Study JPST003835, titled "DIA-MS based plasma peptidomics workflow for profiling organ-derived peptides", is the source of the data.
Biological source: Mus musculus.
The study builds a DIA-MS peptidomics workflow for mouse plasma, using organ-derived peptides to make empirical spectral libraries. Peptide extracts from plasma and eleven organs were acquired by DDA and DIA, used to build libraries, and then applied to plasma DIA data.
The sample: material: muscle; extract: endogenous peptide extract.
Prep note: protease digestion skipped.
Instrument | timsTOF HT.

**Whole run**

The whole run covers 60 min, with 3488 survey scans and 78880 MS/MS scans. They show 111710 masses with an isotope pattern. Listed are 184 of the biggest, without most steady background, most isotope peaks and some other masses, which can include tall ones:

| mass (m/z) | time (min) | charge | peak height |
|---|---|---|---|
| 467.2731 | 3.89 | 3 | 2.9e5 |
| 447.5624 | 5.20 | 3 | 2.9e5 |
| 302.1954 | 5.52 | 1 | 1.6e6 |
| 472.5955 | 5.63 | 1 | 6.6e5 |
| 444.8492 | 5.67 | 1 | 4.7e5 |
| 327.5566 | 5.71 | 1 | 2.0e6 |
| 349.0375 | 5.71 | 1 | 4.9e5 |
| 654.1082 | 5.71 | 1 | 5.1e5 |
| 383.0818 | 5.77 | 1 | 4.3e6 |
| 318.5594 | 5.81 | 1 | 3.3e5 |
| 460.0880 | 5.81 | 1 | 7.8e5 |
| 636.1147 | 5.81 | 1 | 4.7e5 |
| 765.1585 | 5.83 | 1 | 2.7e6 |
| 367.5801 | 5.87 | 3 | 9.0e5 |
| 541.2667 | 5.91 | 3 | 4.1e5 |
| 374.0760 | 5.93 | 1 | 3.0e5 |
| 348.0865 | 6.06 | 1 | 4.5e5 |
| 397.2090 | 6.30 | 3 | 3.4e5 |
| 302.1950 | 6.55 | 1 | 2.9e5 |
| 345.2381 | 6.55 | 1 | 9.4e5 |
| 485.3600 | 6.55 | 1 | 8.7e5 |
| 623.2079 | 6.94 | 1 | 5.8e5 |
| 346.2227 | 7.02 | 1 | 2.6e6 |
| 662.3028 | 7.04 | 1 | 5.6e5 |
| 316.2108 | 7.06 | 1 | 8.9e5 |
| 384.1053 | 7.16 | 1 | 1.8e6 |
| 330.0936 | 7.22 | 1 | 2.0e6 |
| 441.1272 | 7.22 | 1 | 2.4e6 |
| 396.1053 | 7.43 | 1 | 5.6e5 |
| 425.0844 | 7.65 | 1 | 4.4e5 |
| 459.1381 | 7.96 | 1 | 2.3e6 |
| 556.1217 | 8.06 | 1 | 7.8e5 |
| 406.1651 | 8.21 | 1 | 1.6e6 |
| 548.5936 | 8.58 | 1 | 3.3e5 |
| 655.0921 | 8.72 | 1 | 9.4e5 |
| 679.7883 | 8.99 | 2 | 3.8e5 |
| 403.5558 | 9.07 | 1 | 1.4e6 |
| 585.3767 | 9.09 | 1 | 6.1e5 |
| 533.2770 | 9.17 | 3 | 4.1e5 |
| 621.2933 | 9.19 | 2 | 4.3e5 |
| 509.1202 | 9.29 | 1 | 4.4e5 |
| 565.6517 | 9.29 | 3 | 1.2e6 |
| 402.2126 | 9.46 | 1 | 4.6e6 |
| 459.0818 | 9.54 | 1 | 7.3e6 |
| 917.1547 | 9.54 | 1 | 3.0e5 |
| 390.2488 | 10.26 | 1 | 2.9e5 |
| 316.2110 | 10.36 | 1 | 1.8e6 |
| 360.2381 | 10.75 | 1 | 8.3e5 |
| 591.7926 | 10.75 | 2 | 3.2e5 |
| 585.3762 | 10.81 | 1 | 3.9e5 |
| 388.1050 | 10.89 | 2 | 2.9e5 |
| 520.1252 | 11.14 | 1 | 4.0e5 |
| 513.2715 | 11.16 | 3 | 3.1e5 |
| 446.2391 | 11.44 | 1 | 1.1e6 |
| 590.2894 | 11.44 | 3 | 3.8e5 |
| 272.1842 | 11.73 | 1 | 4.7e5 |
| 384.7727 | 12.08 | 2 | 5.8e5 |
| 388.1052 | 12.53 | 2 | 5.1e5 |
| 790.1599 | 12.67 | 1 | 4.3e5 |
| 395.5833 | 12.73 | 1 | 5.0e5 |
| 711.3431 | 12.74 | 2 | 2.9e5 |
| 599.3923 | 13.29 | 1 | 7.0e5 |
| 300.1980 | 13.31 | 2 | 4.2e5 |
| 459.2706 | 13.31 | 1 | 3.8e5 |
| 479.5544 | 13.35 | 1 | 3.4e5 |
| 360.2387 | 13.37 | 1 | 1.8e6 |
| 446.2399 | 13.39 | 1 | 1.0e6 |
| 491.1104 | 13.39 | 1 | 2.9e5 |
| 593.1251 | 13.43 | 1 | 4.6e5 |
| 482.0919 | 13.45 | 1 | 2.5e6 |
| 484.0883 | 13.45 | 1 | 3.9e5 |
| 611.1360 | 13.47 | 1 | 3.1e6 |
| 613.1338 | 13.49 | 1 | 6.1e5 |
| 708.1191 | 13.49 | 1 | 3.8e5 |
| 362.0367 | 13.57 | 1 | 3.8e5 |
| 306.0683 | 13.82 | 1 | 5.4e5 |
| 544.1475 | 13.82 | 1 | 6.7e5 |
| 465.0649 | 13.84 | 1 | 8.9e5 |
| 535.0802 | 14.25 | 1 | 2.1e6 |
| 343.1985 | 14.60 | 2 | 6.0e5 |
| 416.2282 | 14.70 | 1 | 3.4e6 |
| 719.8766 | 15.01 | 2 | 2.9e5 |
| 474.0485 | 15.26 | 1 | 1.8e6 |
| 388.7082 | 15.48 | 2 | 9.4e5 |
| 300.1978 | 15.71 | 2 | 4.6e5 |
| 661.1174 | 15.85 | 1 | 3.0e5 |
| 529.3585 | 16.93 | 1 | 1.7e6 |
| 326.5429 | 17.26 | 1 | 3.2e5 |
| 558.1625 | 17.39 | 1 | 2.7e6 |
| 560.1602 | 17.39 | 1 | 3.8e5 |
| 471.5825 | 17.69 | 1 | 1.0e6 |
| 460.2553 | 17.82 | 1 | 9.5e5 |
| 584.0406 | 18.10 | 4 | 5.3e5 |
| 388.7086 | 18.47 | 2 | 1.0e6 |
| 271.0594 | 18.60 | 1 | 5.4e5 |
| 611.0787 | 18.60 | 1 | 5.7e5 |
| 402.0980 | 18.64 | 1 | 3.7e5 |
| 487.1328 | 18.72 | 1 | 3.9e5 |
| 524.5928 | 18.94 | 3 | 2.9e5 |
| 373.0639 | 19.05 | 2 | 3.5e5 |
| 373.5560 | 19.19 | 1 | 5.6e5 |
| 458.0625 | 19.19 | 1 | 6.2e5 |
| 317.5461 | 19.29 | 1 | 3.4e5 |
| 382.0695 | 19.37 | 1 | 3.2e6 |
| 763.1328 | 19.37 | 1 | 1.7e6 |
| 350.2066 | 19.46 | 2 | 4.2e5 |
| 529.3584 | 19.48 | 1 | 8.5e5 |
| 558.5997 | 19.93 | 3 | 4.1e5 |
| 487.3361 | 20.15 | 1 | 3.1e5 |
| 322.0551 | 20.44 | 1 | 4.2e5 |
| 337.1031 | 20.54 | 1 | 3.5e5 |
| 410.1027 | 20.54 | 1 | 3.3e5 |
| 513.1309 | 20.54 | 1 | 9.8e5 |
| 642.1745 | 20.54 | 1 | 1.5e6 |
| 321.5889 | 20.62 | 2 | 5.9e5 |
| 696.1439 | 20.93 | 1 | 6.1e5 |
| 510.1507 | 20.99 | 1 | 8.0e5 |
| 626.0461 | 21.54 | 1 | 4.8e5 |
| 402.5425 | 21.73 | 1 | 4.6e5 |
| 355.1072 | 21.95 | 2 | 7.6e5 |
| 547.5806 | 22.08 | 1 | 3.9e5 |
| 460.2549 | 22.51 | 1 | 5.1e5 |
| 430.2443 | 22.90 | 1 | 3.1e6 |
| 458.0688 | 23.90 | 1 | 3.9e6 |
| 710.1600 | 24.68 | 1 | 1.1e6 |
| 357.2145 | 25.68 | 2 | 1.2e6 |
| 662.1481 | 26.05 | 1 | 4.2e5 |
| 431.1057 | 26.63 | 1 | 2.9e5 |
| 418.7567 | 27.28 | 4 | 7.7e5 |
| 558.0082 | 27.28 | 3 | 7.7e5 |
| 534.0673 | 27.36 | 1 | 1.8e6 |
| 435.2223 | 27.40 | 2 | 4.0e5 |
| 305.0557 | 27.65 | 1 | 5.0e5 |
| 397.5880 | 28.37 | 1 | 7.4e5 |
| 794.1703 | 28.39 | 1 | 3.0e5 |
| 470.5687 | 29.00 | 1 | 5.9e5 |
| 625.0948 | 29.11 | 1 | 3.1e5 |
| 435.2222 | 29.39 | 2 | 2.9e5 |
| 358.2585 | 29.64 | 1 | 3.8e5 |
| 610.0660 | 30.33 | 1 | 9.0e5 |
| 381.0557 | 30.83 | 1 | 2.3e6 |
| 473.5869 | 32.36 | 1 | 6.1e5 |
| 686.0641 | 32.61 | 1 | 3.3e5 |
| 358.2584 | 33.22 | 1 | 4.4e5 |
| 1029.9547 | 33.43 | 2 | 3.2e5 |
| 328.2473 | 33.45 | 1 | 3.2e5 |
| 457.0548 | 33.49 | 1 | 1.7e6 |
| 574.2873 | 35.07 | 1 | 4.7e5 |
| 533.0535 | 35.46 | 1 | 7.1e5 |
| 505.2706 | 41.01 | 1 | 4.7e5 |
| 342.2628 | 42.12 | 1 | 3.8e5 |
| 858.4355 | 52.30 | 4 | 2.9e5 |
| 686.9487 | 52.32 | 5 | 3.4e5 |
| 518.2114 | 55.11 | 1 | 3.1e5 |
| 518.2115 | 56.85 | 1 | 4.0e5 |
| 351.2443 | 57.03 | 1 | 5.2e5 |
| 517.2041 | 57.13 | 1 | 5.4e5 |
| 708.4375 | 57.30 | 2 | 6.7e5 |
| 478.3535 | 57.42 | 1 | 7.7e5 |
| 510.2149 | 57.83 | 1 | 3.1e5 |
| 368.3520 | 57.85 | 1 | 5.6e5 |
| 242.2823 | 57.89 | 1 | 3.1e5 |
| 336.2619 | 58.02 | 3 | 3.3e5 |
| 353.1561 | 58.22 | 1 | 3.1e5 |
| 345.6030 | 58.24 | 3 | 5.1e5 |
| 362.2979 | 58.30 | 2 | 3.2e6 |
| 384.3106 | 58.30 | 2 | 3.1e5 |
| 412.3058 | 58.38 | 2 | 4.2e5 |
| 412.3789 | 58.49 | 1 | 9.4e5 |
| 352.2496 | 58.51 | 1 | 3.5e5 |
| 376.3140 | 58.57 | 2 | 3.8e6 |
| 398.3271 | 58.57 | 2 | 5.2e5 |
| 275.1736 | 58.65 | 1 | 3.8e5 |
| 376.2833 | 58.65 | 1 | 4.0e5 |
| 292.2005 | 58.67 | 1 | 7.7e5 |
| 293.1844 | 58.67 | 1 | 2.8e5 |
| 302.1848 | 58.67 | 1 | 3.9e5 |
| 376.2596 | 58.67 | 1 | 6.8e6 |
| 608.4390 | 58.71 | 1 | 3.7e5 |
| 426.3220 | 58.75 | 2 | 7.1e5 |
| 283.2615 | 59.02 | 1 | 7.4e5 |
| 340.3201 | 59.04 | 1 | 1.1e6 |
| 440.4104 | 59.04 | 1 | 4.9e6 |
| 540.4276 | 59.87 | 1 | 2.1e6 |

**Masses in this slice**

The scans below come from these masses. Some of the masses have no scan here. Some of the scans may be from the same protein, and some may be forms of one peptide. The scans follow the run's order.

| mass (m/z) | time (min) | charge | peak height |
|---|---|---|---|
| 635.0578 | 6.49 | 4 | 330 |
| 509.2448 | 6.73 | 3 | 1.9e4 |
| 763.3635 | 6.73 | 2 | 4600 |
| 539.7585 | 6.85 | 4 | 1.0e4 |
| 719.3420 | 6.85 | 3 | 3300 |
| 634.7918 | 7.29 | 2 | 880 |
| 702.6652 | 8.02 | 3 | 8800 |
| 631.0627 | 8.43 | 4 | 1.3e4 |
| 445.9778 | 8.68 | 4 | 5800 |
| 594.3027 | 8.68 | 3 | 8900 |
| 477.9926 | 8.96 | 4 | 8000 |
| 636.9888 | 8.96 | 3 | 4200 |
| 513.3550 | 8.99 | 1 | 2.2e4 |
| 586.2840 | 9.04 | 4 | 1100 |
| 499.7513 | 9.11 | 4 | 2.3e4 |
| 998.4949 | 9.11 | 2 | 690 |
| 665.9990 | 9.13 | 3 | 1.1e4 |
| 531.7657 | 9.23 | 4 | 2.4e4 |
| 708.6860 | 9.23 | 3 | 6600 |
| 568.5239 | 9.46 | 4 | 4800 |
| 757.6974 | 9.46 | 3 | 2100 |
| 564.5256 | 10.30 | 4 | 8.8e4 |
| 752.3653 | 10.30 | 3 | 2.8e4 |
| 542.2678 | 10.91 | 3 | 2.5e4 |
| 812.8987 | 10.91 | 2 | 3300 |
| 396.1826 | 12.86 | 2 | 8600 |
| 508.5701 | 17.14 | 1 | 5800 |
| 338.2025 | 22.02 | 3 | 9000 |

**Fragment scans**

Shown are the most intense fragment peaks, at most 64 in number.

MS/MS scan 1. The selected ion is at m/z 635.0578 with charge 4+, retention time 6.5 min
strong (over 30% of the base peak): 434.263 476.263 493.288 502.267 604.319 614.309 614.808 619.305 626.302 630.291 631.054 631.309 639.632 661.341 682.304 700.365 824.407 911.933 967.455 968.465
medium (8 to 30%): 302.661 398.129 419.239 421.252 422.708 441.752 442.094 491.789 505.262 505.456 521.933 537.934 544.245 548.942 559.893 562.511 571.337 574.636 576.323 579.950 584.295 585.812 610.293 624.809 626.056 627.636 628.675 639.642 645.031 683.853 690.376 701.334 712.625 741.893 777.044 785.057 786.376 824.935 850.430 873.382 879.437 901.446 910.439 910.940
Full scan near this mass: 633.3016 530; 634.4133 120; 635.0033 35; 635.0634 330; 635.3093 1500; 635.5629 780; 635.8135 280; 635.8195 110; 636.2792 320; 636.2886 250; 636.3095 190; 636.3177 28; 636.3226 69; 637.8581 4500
Proposed peptides:
- RVYGQGGGDM[Oxidation]TQTRVSQEHTSVK	0.90
Source protein: Svs2 protein (Semg1, Q3B802)
Peak assignments: 302.661 [b5++], 419.239 [b3+], 434.263 [y4+], 476.263 [b4+], 576.323 [a5+], 585.812 [y10++], 604.319 [b5+], 626.302 [y17+++], 661.341 [b6+], 700.365 [y6+], 701.334 [b7-NH3+], 741.893 [y13-H2O++], 824.407 [y14++], 873.382 [b9-NH3+], 901.446 [y16-H2O++], 910.439 [y16++], 910.940 [y16++ 13C], 967.455 [y18++]

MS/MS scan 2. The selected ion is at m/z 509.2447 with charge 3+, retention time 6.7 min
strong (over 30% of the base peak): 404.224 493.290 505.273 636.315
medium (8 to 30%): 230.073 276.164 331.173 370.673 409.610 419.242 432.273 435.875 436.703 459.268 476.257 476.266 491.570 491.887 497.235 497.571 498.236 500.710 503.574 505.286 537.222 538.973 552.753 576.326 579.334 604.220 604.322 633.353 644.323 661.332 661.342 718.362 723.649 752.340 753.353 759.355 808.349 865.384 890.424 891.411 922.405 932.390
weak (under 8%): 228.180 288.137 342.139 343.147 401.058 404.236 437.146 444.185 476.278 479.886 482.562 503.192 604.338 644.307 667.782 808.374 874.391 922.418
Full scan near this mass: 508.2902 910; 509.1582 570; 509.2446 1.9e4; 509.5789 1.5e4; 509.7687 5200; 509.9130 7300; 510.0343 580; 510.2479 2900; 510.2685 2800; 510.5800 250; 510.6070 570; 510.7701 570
Compared with scan 1, the neutral mass is about 1011.49 Da lighter. Recurring here: that scan's b3+, b4+, b5+ and b6+.
Proposed peptides:
- RVYGQGGGDMTQTR	0.99
Source protein: Svs2 protein (Semg1, Q3B802)
Peak assignments: 228.180 [a2+], 276.164 [y2+], 331.173 [b6++], 404.224 [y3+], 419.242 [b3+], 436.703 [b9-H2O++], 476.257 [b4+], 503.574 [parent-NH3+++], 505.273 [y4+], 552.753 [b11-H2O++], 576.326 [a5+], 604.322 [b5+], 636.315 [y5+], 644.323 [b6-NH3+], 661.342 [b6+], 667.782 [b13-NH3++], 718.362 [b7+], 808.374 [y7+], 865.384 [y8+], 890.424 [b9+], 922.405 [y9+]

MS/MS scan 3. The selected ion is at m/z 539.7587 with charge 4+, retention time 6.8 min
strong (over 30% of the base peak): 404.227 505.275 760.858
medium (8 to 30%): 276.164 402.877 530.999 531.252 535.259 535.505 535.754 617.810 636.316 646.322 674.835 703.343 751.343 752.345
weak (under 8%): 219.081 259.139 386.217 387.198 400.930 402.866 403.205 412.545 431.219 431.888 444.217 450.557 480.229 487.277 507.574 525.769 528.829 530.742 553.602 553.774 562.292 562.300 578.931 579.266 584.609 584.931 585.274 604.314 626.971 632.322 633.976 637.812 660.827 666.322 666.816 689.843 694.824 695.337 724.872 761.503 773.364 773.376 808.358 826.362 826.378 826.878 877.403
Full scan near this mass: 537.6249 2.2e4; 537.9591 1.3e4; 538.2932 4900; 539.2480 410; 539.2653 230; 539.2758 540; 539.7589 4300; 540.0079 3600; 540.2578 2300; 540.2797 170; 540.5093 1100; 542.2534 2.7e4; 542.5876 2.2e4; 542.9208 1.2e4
Relative to scan 2, the neutral mass is about 630.29 Da heavier. Recurring here: scan 2's y3+, y4+, y5+ and y7+. Shifted by that mass, divided by the ion's charge: that scan's b6++ to 646.322 (b11++ here).
Proposed peptides:
- MQSQRRVYGQGGGDMTQTR	0.98
Source protein: Svs2 protein (Semg1, Q3B802)
Peak assignments: 259.139 [y2-NH3+], 386.217 [y3-H2O+], 387.198 [y3-NH3+], 404.227 [y3+], 431.219 [b11+++], 505.275 [y4+], 507.574 [b14+++], 535.259 [parent-H2O++++], 535.505 [parent-NH3++++], 535.754 [parent-NH3++++ 13C], 584.931 [b16+++], 617.810 [b10++], 636.316 [y5+], 637.812 [b11-NH3++], 646.322 [b11++], 666.322 [b12-NH3++], 674.835 [b12++], 694.824 [b13-NH3++], 703.343 [b13++], 751.343 [y6+], 752.345 [b14-NH3++], 760.858 [b14++], 808.358 [y7+], 826.378 [b15++], 826.878 [b15++ 13C]

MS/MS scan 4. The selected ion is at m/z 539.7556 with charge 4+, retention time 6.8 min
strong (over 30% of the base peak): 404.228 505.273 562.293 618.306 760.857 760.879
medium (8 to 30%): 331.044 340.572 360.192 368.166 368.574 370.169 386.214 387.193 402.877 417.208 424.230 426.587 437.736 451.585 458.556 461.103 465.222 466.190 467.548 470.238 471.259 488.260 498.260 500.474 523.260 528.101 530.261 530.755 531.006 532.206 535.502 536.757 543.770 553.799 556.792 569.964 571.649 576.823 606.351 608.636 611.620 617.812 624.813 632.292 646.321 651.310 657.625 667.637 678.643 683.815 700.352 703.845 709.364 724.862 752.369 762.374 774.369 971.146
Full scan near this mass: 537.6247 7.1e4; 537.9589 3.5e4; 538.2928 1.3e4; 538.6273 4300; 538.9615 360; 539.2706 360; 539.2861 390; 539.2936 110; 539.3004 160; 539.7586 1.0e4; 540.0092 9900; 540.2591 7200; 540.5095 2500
The same precursor as scan 3 and at about the same time. The peaks in common include that scan's b10++, b11++, b14++, y3+ and y4+.
Proposed peptides:
- MQSQRRVYGQGGGDMTQTR	0.90
Source protein: Svs2 protein (Semg1, Q3B802)
Peak assignments: 386.214 [y3-H2O+], 404.228 [y3+], 505.273 [y4+], 535.502 [parent-NH3++++], 617.812 [b10++], 618.306 [y5-H2O+], 646.321 [b11++], 760.857 [b14++]

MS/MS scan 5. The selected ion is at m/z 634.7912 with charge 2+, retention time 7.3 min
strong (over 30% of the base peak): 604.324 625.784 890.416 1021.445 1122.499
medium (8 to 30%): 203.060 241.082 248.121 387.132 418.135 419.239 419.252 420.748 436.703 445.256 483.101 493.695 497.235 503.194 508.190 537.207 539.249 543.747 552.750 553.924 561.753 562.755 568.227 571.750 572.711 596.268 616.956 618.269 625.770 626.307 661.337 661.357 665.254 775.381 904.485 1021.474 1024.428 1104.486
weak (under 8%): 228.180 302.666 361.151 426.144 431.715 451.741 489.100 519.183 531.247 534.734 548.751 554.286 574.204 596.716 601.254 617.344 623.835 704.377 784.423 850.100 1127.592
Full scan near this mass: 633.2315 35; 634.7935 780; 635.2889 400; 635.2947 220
Against scan 2, the neutral mass is about 257.14 Da lighter. Shared peaks include that scan's b3+, b5+, b6+ and b9+. Shifted by that mass: that scan's y9+ to 665.254 (y7+ here).
Proposed peptides:
- RVYGQGGGDMTQ	0.99
Source protein: Svs2 protein (Semg1, Q3B802)
Peak assignments: 228.180 [a2+], 248.121 [y2+], 361.151 [y3-H2O+], 419.239 [b3+], 436.703 [b9-H2O++], 552.750 [b11-H2O++], 561.753 [b11++], 604.324 [b5+], 625.784 [parent-H2O++], 661.337 [b6+], 665.254 [y7+], 775.381 [b8+], 890.416 [b9+], 1021.445 [b10+], 1104.486 [b11-H2O+], 1122.499 [b11+]

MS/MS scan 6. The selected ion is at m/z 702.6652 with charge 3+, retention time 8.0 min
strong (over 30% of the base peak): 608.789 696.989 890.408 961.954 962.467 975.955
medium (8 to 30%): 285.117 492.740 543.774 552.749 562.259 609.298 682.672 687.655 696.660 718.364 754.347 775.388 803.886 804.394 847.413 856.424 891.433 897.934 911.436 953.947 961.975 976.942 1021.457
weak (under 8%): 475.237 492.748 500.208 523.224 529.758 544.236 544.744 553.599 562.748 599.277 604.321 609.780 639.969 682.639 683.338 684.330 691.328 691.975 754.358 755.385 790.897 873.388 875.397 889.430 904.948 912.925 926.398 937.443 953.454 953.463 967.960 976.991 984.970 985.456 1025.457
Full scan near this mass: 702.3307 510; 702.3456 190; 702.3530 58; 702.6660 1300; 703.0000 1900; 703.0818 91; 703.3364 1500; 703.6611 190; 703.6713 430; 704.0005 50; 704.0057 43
Compared with scan 2, this peptide measures about 580.26 Da heavier. Shared peaks include scan 2's b5+, b7+ and b9+. Moved by the same mass: that scan's y2+ to 856.424 (y7+ here).
Proposed peptides:
- RVYGQGGGDMTQTRVSQEH	0.99
Source protein: Svs2 protein (Semg1, Q3B802)
Peak assignments: 285.117 [y2+], 492.748 [y8++], 500.208 [y4+], 552.749 [b11-H2O++], 599.277 [y5+], 604.321 [b5+], 608.789 [y10++], 696.660 [parent-H2O+++], 696.989 [parent-NH3+++], 718.364 [b7+], 754.358 [b14++], 755.385 [y6+], 775.388 [b8+], 803.886 [b15++], 847.413 [b16++], 856.424 [y7+], 873.388 [b9-NH3+], 890.408 [b9+], 911.436 [b17++], 975.955 [b18++], 1021.457 [b10+]

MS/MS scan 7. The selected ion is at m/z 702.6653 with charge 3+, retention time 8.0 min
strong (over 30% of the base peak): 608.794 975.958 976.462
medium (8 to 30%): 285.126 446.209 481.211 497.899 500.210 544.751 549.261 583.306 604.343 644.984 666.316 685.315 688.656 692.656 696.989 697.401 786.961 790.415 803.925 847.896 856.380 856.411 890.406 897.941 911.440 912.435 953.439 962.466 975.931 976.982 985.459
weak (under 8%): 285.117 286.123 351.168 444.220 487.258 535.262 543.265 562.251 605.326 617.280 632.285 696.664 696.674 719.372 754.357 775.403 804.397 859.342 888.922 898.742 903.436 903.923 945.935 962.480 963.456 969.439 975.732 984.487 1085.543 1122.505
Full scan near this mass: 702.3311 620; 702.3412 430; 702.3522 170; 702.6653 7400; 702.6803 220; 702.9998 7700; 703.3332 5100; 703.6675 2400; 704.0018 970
The same precursor as scan 6 and at about the same time. The peaks in common include that scan's b9+, b14++, b17++, b18++, y2+, y4+, y7+ and y10++.
Proposed peptides:
- RVYGQGGGDMTQTRVSQEH	0.99
Source protein: Svs2 protein (Semg1, Q3B802)
Peak assignments: 285.117 [y2+], 351.168 [b7-NH3++], 500.210 [y4+], 543.265 [y9++], 608.794 [y10++], 617.280 [b12-NH3++], 666.316 [y11++], 696.664 [parent-H2O+++], 696.989 [parent-NH3+++], 754.357 [b14++], 856.411 [y7+], 890.406 [b9+], 911.440 [b17++], 975.958 [b18++], 976.462 [b18++ 13C], 984.487 [y8+], 1085.543 [y9+], 1122.505 [b11+]

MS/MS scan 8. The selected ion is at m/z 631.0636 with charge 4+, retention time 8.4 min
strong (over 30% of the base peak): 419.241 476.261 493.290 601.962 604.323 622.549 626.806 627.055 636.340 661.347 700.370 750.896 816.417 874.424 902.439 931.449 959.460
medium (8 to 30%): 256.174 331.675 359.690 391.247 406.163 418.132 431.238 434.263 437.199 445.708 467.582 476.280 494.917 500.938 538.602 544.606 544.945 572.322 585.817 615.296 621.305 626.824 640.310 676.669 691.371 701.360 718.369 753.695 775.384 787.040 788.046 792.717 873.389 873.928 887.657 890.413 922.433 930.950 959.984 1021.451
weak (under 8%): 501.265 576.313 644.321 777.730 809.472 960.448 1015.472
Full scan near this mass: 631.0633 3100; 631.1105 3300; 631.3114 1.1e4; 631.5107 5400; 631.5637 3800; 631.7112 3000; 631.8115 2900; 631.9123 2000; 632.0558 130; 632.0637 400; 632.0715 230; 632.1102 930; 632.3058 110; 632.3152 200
Relative to scan 1, this peptide measures about 15.98 Da lighter. The peaks in common include scan 1's b3+, b4+, b5+, b6+, y4+, y6+ and y10++. Shifted by that mass, divided by the ion's charge: scan 1's y14++ to 816.417, y16++ to 902.439, y18++ to 959.460.
Proposed peptides:
- RVYGQGGGDMTQTRVSQEHTSVK	0.99
Source protein: Svs2 protein (Semg1, Q3B802)
Peak assignments: 256.174 [b2+], 359.690 [b7++], 391.247 [a3+], 419.241 [b3+], 434.263 [y4+], 437.199 [b9-NH3++], 445.708 [b9++], 476.261 [b4+], 500.938 [y13+++], 544.606 [y14+++], 544.945 [y14+++ 13C], 585.817 [y10++], 601.962 [y16+++], 604.323 [b5+], 626.806 [parent-NH3++++], 627.055 [parent-NH3++++ 13C], 636.340 [y11++], 644.321 [b6-NH3+], 661.347 [b6+], 691.371 [y12-H2O++], 700.370 [y6+], 718.369 [b7+], 750.896 [y13++], 775.384 [b8+], 816.417 [y14++], 873.389 [b9-NH3+], 873.928 [y15++], 874.424 [y15++ 13C], 890.413 [b9+], 902.439 [y16++], 922.433 [y17-NH3++], 930.950 [y17++], 959.460 [y18++], 1021.451 [b10+]

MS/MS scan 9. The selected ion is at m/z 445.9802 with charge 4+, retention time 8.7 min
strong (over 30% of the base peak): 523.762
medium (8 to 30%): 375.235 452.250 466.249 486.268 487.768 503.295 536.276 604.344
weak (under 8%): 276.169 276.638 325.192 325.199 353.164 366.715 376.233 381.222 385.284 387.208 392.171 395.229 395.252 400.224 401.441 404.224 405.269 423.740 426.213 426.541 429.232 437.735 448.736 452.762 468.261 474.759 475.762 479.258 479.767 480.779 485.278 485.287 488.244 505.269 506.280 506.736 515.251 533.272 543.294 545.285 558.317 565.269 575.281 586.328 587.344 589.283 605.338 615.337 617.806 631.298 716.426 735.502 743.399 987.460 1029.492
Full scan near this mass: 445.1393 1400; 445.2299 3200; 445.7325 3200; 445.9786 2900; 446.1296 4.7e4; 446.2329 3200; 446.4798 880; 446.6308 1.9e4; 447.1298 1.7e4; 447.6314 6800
Proposed peptides:
- RRVYGQGGGDMTQTRV	0.90
Source protein: Svs2 protein (Semg1, Q3B802)
Peak assignments: 375.235 [y3+], 395.252 [b3-NH3+], 400.224 [b7-H2O++], 437.735 [b8++], 466.249 [b9++], 485.287 [y4-H2O+], 486.268 [y4-NH3+], 503.295 [y4+], 515.251 [b10-NH3++], 523.762 [b10++], 558.317 [b4-NH3+], 586.328 [y5-H2O+], 589.283 [b11++], 604.344 [y5+], 615.337 [b5-NH3+], 631.298 [b12-NH3++], 743.399 [b6-NH3+], 1029.492 [b10-NH3+]

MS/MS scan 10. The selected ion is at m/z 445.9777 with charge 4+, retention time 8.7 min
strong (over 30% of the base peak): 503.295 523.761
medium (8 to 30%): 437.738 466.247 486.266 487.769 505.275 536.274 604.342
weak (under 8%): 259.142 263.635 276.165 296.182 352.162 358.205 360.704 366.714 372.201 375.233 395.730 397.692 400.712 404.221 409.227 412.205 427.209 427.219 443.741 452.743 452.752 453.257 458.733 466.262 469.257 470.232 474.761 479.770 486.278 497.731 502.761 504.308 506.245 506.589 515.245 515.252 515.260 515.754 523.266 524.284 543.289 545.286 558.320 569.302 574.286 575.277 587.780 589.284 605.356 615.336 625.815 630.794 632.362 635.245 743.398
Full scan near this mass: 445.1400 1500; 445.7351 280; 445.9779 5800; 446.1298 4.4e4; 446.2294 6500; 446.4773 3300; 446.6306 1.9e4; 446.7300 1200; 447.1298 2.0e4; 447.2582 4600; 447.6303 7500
The same precursor as scan 9 and at about the same time. Shared peaks include scan 9's b8++, b9++, b10++, b11++, y3+, y4+ and y5+.
Proposed peptides:
- RRVYGQGGGDMTQTRV	0.99
Source protein: Svs2 protein (Semg1, Q3B802)
Peak assignments: 296.182 [b2-NH3+], 358.205 [y3-NH3+], 372.201 [b6-NH3++], 375.233 [y3+], 400.712 [b7-NH3++], 409.227 [b7++], 437.738 [b8++], 466.247 [b9++], 486.266 [y4-NH3+], 503.295 [y4+], 515.245 [b10-NH3++], 523.761 [b10++], 558.320 [b4-NH3+], 575.277 [y11++], 589.284 [b11++], 604.342 [y5+], 615.336 [b5-NH3+], 630.794 [b12-H2O++], 632.362 [b5+], 743.398 [b6-NH3+]

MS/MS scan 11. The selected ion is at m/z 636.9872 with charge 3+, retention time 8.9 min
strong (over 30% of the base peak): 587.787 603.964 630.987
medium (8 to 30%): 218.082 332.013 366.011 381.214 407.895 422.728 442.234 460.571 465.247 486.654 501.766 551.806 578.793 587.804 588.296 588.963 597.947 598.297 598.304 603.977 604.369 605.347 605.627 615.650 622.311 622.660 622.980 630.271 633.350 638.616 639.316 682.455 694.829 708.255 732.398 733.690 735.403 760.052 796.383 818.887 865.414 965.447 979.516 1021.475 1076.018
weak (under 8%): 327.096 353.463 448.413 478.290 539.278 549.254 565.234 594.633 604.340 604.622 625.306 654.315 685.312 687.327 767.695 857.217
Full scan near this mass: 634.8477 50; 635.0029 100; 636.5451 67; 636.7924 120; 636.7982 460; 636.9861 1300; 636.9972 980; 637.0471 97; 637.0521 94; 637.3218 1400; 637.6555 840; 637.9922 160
Relative to scan 9, the neutral mass is about 128.05 Da heavier. Shared peaks include scan 9's y5+. Moved by the same mass, divided by the ion's charge: scan 9's b8++ to 501.766 (b9++ here), b10++ to 587.787 (b11++ here).
Proposed peptides:
- QRRVYGQGGGDMTQTRV	0.90
Source protein: Svs2 protein (Semg1, Q3B802)
Peak assignments: 501.766 [b9++], 587.787 [b11++], 604.340 [y5+], 630.987 [parent-H2O+++], 685.312 [y13++], 694.829 [b13-H2O++], 1021.475 [y10+]

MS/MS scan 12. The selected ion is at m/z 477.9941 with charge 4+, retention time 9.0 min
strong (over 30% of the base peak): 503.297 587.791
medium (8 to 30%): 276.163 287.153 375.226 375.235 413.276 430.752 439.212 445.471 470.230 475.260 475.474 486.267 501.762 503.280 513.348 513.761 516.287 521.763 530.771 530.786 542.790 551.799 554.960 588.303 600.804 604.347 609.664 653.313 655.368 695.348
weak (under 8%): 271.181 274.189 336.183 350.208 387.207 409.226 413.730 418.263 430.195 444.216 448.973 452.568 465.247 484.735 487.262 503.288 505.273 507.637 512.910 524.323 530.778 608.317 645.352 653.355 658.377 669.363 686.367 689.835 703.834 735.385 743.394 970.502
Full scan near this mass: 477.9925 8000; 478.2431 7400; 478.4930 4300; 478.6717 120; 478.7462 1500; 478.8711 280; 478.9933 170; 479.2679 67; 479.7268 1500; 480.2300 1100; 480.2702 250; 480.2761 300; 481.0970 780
Same neutral mass as scan 11, in a different charge state and at about the same time. The peaks in common include that scan's b9++, b11++ and y5+.
Proposed peptides:
- QRRVYGQGGGDMTQTRV	0.90
Source protein: Svs2 protein (Semg1, Q3B802)
Peak assignments: 274.189 [y2+], 375.235 [y3+], 413.276 [a3+], 486.267 [y4-NH3+], 487.262 [internal-TQTR], 501.762 [b9++], 503.297 [y4+], 521.763 [b10-NH3++], 587.791 [b11++], 604.347 [y5+], 653.313 [b12++], 686.367 [b5-NH3+], 703.834 [b13++], 735.385 [y6+], 743.394 [b6-NH3+]

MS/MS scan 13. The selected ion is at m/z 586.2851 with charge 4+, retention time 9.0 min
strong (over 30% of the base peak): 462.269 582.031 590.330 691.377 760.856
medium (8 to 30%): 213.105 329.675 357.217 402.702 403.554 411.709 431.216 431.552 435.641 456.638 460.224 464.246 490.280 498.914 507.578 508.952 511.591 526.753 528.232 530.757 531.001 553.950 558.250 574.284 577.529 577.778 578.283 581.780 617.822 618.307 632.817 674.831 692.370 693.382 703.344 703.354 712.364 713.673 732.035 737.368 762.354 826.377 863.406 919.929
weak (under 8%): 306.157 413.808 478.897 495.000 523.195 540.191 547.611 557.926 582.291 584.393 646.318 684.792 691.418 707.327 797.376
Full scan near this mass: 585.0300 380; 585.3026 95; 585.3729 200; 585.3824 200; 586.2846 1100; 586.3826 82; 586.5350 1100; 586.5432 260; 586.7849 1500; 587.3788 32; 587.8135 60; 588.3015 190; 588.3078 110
Compared with scan 3, the neutral mass is about 186.11 Da heavier. Shared peaks include that scan's b11++, b11+++, b12++, b13++, b14++, b14+++ and b15++. Moved by the same mass: that scan's y3+ to 590.330 (y5+ here), y4+ to 691.377 (y6+ here).
Proposed peptides:
- MQSQRRVYGQGGGDMTQTRVS	0.90
Source protein: Svs2 protein (Semg1, Q3B802)
Peak assignments: 402.702 [y7-H2O++], 411.709 [y7++], 431.216 [b11+++], 431.552 [b11+++ 13C], 460.224 [y8-H2O++], 462.269 [y4+], 507.578 [b14+++], 581.780 [parent-H2O++++], 582.031 [parent-NH3++++], 590.330 [y5+], 646.318 [b11++], 674.831 [b12++], 691.377 [y6+], 703.344 [b13++], 760.856 [b14++], 826.377 [b15++]

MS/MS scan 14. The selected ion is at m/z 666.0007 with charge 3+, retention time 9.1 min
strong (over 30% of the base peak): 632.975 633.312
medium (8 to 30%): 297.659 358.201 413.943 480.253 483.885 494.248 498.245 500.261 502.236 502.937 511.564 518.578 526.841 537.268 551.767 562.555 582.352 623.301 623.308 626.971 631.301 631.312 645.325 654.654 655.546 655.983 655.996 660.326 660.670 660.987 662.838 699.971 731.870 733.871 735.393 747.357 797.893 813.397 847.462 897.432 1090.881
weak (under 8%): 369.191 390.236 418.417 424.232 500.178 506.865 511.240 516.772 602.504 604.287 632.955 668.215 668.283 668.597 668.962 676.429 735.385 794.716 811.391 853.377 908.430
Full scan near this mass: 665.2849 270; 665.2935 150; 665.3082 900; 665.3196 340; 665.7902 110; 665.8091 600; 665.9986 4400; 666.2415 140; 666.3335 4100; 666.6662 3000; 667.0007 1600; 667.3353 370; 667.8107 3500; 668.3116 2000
Against scan 12, the neutral mass is about 87.03 Da heavier. The peaks in common include that scan's y6+. Shifted by that mass, divided by the ion's charge: that scan's b11++ to 631.301 (b12++ here), b13++ to 747.357 (b14++ here).
Proposed peptides:
- SQRRVYGQGGGDMTQTRV	0.90
Source protein: Svs2 protein (Semg1, Q3B802)
Peak assignments: 424.232 [b7++], 502.236 [y10-H2O++], 511.240 [y10++], 516.772 [b9++], 631.301 [b12++], 660.326 [parent-NH3+++], 735.385 [y6+], 747.357 [b14++], 811.391 [b15++], 847.462 [b7+], 853.377 [b16-NH3++]

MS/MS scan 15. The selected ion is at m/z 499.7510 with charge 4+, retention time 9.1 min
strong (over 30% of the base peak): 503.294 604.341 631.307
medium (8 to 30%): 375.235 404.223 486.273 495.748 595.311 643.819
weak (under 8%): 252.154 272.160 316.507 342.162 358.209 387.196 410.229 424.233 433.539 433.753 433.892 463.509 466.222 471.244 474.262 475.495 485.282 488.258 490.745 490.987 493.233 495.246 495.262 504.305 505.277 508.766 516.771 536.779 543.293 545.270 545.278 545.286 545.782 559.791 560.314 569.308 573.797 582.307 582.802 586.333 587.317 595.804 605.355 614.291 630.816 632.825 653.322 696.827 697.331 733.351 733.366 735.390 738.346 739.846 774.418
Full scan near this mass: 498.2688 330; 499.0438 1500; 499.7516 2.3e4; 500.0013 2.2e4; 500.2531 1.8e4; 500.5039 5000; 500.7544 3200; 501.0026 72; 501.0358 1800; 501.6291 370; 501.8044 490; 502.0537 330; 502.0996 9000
Same neutral mass as scan 14, at another charge and at about the same time. Shared peaks include scan 14's b7++, b9++, b12++ and y6+.
Proposed peptides:
- SQRRVYGQGGGDMTQTRV	0.99
Source protein: Svs2 protein (Semg1, Q3B802)
Peak assignments: 252.154 [y4++], 358.209 [y3-NH3+], 375.235 [y3+], 424.233 [b7++], 485.282 [y4-H2O+], 486.273 [y4-NH3+], 488.258 [b8++], 495.246 [parent-H2O++++], 503.294 [y4+], 516.771 [b9++], 545.278 [b10++], 573.797 [b11++], 586.333 [y5-H2O+], 587.317 [y5-NH3+], 604.341 [y5+], 631.307 [b12++], 696.827 [b13++], 697.331 [b13++ 13C], 735.390 [y6+], 738.346 [b14-H2O++]

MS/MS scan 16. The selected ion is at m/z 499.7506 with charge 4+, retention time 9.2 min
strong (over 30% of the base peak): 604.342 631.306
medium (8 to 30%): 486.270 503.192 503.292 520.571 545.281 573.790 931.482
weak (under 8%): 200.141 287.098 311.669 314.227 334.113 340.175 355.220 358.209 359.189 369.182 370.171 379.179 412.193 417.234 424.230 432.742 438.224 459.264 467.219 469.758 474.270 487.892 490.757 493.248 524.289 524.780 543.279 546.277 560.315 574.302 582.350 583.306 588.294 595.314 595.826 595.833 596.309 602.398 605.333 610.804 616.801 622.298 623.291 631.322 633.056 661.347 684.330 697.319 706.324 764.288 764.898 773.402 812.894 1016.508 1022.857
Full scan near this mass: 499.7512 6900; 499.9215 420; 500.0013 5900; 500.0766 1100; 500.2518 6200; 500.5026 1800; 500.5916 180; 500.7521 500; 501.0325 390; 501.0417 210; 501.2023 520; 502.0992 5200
The same precursor as scan 15 and at about the same time. Shared peaks include that scan's b7++, b10++, b11++, b12++, y4+ and y5+.
Proposed peptides:
- SQRRVYGQGGGDMTQTRV	0.90
Source protein: Svs2 protein (Semg1, Q3B802)
Peak assignments: 287.098 [internal-GGGD], 358.209 [y3-NH3+], 359.189 [y6-H2O++], 424.230 [b7++], 486.270 [y4-NH3+], 503.292 [y4+], 545.281 [b10++], 573.790 [b11++], 604.342 [y5+], 622.298 [b12-H2O++], 631.306 [b12++], 773.402 [b6-NH3+], 812.894 [y15++]

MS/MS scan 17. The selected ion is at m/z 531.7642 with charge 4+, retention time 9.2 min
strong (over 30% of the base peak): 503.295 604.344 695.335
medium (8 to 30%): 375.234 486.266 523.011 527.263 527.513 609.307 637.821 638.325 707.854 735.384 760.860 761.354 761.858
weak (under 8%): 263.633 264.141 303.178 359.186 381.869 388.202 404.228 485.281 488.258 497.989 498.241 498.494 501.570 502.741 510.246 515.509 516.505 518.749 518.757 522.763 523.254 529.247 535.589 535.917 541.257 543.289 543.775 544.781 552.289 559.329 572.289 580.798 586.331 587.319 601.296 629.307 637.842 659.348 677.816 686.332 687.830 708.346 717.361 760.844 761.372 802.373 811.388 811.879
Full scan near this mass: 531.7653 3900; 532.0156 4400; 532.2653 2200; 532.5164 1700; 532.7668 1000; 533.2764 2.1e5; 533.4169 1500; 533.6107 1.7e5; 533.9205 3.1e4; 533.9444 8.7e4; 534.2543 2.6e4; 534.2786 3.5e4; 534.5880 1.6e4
Against scan 14, the neutral mass is about 128.05 Da heavier. The peaks in common include that scan's y6+. Moved by the same mass, divided by the ion's charge: scan 14's b7++ to 488.258 (b8++ here), b9++ to 580.798 (b10++ here), b12++ to 695.335 (b13++ here), b14++ to 811.388 (b15++ here).
Proposed peptides:
- QSQRRVYGQGGGDMTQTRV	0.99
Source protein: Svs2 protein (Semg1, Q3B802)
Peak assignments: 359.186 [y6-H2O++], 375.234 [y3+], 485.281 [y4-H2O+], 486.266 [y4-NH3+], 488.258 [b8++], 503.295 [y4+], 527.263 [parent-H2O++++], 527.513 [parent-NH3++++], 541.257 [b15+++], 543.289 [b9-H2O++], 543.775 [b9-NH3++], 552.289 [b9++], 572.289 [b10-NH3++], 580.798 [b10++], 586.331 [y5-H2O+], 587.319 [y5-NH3+], 604.344 [y5+], 609.307 [b11++], 629.307 [b12-NH3++], 637.821 [b12++], 638.325 [b12++ 13C], 686.332 [b13-H2O++], 695.335 [b13++], 717.361 [y6-H2O+], 735.384 [y6+], 760.860 [b14++], 802.373 [b15-H2O++], 811.388 [b15++]

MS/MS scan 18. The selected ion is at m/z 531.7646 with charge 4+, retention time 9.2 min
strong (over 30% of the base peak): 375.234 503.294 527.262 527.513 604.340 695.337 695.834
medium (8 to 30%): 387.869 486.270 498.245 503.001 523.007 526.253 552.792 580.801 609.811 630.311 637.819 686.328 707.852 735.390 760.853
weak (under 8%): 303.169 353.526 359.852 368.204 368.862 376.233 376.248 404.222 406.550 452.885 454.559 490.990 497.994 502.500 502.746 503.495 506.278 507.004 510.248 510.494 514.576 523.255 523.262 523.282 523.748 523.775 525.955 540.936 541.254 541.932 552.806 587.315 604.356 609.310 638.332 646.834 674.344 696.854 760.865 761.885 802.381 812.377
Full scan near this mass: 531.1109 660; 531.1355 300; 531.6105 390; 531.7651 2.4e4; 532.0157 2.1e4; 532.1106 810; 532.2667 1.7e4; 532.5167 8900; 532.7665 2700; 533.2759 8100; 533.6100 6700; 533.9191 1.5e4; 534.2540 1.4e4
The same precursor as scan 17 and at about the same time. The peaks in common include scan 17's b12++, b13++, b14++, b15+++, y3+, y4+, y5+ and y6+.
Proposed peptides:
- QSQRRVYGQGGGDMTQTRV	0.90
Source protein: Svs2 protein (Semg1, Q3B802)
Peak assignments: 375.234 [y3+], 486.270 [y4-NH3+], 503.294 [y4+], 527.262 [parent-H2O++++], 527.513 [parent-NH3++++], 541.254 [b15+++], 580.801 [b10++], 587.315 [y5-NH3+], 604.340 [y5+], 609.310 [b11++], 637.819 [b12++], 686.328 [b13-H2O++], 695.337 [b13++], 695.834 [b13++ 13C], 735.390 [y6+], 760.853 [b14++], 802.381 [b15-H2O++]

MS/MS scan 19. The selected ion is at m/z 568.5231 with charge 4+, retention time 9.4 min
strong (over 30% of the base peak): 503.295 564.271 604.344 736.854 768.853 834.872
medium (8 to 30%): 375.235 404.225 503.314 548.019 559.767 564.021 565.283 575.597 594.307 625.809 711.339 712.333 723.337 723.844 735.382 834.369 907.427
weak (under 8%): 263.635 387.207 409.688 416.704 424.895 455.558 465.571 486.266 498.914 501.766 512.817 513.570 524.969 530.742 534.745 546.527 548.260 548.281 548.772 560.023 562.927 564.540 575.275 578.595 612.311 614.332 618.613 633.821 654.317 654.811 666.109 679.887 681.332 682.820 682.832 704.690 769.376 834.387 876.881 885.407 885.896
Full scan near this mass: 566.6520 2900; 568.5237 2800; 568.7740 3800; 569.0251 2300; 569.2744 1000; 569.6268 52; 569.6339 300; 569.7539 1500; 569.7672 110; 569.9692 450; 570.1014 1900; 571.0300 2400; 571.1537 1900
Relative to scan 18, this peptide measures about 147.03 Da heavier. The peaks in common include that scan's y3+, y4+, y5+ and y6+. Shifted by that mass, divided by the ion's charge: that scan's b10++ to 654.317 (b11++ here), b11++ to 682.832 (b12++ here), b12++ to 711.339 (b13++ here), b13++ to 768.853 (b14++ here), b14++ to 834.369 (b15++ here).
Proposed peptides:
- M[Oxidation]QSQRRVYGQGGGDMTQTRV	0.99
Source protein: Svs2 protein (Semg1, Q3B802)
Peak assignments: 375.235 [y3+], 416.704 [y7-H2O++], 455.558 [b12+++], 486.266 [y4-NH3+], 503.295 [y4+], 564.021 [parent-H2O++++], 564.271 [parent-NH3++++], 575.275 [y11++], 594.307 [y16+++], 604.344 [y5+], 625.809 [b10++], 654.317 [b11++], 682.832 [b12++], 711.339 [b13++], 735.382 [y6+], 768.853 [b14++], 834.369 [b15++], 834.872 [b15++ 13C], 907.427 [y8+]

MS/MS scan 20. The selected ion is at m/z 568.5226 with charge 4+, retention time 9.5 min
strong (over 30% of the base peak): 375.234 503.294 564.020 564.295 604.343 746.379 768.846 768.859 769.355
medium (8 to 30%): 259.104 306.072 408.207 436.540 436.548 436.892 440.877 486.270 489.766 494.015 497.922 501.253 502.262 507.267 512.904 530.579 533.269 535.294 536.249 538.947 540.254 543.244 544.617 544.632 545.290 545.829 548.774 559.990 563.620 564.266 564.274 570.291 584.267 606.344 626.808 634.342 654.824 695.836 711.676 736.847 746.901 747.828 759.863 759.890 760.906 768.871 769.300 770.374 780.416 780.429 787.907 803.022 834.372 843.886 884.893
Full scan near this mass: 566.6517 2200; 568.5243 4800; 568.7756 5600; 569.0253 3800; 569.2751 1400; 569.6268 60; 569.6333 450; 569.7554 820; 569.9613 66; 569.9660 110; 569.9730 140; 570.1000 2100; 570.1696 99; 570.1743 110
The same precursor as scan 19 and at about the same time. The peaks in common include scan 19's b14++, b15++, y3+, y4+ and y5+.
Proposed peptides:
- M[Oxidation]QSQRRVYGQGGGDMTQTRV	0.90
Source protein: Svs2 protein (Semg1, Q3B802)
Peak assignments: 375.234 [y3+], 436.548 [b11+++], 486.270 [y4-NH3+], 503.294 [y4+], 512.904 [b14+++], 533.269 [b8++], 564.020 [parent-H2O++++], 564.266 [parent-NH3++++], 564.274 [parent-H2O++++ 13C], 604.343 [y5+], 768.846 [b14++], 834.372 [b15++], 884.893 [b16++]

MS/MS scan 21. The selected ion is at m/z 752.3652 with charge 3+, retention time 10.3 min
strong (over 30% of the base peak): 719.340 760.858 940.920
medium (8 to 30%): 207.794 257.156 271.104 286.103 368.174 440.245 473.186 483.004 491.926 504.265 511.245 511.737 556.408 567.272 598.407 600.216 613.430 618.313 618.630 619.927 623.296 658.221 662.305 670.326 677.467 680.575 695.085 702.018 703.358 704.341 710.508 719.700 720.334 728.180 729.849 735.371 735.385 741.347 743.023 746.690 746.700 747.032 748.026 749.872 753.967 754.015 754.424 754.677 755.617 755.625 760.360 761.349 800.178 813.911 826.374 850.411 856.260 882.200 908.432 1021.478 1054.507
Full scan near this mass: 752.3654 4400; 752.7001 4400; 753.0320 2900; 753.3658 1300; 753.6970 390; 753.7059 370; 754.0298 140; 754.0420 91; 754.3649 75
Against scan 19, the neutral mass is about 15.99 Da lighter. Shared peaks include that scan's y6+. Moved by the same mass, divided by the ion's charge: scan 19's b14++ to 760.858, b15++ to 826.374.
Proposed peptides:
- MQSQRRVYGQGGGDMTQTRV	0.90
Source protein: Svs2 protein (Semg1, Q3B802)
Peak assignments: 511.245 [y10++], 735.385 [y6+], 746.690 [parent-NH3+++], 760.858 [b14++], 826.374 [b15++], 850.411 [y7+], 1021.478 [y10+]

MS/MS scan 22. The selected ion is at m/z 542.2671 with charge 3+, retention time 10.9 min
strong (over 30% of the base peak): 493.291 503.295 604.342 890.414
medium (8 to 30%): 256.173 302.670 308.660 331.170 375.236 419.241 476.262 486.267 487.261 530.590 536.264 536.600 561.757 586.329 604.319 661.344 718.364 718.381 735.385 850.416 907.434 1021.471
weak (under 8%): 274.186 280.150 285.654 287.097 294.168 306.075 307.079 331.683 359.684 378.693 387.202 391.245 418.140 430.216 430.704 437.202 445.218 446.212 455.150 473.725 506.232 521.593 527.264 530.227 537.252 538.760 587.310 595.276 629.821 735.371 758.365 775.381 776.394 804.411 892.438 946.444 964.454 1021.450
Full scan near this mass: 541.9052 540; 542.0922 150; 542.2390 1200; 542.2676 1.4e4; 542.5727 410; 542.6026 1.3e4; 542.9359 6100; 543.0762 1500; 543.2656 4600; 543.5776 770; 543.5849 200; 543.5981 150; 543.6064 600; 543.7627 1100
Against scan 2, the neutral mass is about 99.07 Da heavier. The peaks in common include scan 2's b3+, b4+, b5+, b6+, b6++, b7+ and b9+. Shifted by that mass: that scan's y2+ to 375.236 (y3+ here), y3+ to 503.295 (y4+ here), y4+ to 604.342 (y5+ here), y5+ to 735.385 (y6+ here), y7+ to 907.434 (y8+ here).
Proposed peptides:
- RVYGQGGGDMTQTRV	0.99
Source protein: Svs2 protein (Semg1, Q3B802)
Peak assignments: 256.173 [b2+], 274.186 [y2+], 287.097 [internal-GGGD], 302.670 [b5++], 331.170 [b6++], 359.684 [b7++], 375.236 [y3+], 391.245 [a3+], 419.241 [b3+], 437.202 [b9-NH3++], 445.218 [y8-H2O++], 473.725 [y9-H2O++], 476.262 [b4+], 486.267 [y4-NH3+], 487.261 [internal-TQTR], 503.295 [y4+], 536.264 [parent-H2O+++], 536.600 [parent-NH3+++], 561.757 [b11++], 586.329 [y5-H2O+], 587.310 [y5-NH3+], 595.276 [y12-NH3++], 604.319 [b5+], 604.342 [y5+], 661.344 [b6+], 718.364 [b7+], 735.385 [y6+], 758.365 [b8-NH3+], 775.381 [b8+], 850.416 [y7+], 890.414 [b9+], 907.434 [y8+], 946.444 [y9-H2O+], 964.454 [y9+], 1021.450 [b10+], 1021.471 [y10+]

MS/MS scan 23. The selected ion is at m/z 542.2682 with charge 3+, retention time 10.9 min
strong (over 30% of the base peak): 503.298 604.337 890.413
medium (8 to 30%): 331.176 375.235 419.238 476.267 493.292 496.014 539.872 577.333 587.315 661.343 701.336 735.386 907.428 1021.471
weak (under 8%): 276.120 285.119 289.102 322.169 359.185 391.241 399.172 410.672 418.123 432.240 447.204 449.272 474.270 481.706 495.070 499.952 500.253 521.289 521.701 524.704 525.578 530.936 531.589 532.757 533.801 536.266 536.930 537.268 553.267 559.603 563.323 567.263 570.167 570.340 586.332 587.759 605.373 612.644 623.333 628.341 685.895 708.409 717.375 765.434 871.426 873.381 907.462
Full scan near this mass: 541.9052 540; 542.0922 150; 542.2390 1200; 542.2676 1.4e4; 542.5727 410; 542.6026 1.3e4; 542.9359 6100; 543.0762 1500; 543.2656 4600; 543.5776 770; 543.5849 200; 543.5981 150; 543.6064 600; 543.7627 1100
The same precursor as scan 22 and at about the same time. Shared peaks include scan 22's b6++, b9+, b10+, y3+, y4+, y5+, y6+ and y8+.
Proposed peptides:
- RVYGQGGGDMTQTRV	0.99
Source protein: Svs2 protein (Semg1, Q3B802)
Peak assignments: 322.169 [b6-H2O++], 331.176 [b6++], 359.185 [y6-H2O++], 375.235 [y3+], 391.241 [a3+], 419.238 [b3+], 476.267 [b4+], 503.298 [y4+], 536.266 [parent-H2O+++], 586.332 [y5-H2O+], 587.315 [y5-NH3+], 604.337 [y5+], 661.343 [b6+], 701.336 [b7-NH3+], 717.375 [y6-H2O+], 735.386 [y6+], 873.381 [b9-NH3+], 890.413 [b9+], 907.428 [y8+], 1021.471 [b10+]

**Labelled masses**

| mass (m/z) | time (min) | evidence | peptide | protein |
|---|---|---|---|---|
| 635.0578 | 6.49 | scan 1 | RVYGQGGGDM[Oxidation]TQTRVSQEHTSVK | Semg1 |
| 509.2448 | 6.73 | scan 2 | RVYGQGGGDMTQTR | Semg1 |
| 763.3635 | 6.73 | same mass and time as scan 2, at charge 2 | RVYGQGGGDMTQTR | Semg1 |
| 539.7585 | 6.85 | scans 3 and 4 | MQSQRRVYGQGGGDMTQTR | Semg1 |
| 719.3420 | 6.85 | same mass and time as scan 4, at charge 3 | MQSQRRVYGQGGGDMTQTR | Semg1 |
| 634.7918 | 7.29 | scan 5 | RVYGQGGGDMTQ | Semg1 |
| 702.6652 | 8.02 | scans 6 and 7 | RVYGQGGGDMTQTRVSQEH | Semg1 |
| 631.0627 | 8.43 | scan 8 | RVYGQGGGDMTQTRVSQEHTSVK | Semg1 |
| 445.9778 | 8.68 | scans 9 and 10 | RRVYGQGGGDMTQTRV | Semg1 |
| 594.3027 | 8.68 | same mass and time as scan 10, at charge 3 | RRVYGQGGGDMTQTRV | Semg1 |
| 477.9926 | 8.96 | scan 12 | QRRVYGQGGGDMTQTRV | Semg1 |
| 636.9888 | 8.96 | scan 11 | QRRVYGQGGGDMTQTRV | Semg1 |
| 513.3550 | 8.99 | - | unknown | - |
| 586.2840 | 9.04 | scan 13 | MQSQRRVYGQGGGDMTQTRVS | Semg1 |
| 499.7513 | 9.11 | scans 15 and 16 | SQRRVYGQGGGDMTQTRV | Semg1 |
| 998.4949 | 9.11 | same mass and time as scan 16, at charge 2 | SQRRVYGQGGGDMTQTRV | Semg1 |
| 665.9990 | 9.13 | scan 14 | SQRRVYGQGGGDMTQTRV | Semg1 |
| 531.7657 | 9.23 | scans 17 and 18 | QSQRRVYGQGGGDMTQTRV | Semg1 |
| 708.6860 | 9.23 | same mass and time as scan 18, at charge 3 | QSQRRVYGQGGGDMTQTRV | Semg1 |
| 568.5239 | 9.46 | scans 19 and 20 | M[Oxidation]QSQRRVYGQGGGDMTQTRV | Semg1 |
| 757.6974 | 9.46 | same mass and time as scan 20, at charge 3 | M[Oxidation]QSQRRVYGQGGGDMTQTRV | Semg1 |
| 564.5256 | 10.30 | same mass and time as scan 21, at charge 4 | MQSQRRVYGQGGGDMTQTRV | Semg1 |
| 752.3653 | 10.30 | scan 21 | MQSQRRVYGQGGGDMTQTRV | Semg1 |
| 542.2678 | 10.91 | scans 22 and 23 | RVYGQGGGDMTQTRV | Semg1 |
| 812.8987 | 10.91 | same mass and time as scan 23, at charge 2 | RVYGQGGGDMTQTRV | Semg1 |
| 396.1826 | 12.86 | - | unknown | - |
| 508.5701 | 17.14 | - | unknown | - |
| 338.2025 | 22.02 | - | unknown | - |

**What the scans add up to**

- Scans 1, 2, 3, 4, 5, 6, 7, 8, 9, 10, 11, 12, 13, 14, 15, 16, 17, 18, 19, 20, 21, 22 and 23: 12 peptides of Svs2 protein (Semg1, Q3B802). These scans cover residues 65-92 of its 409 residues.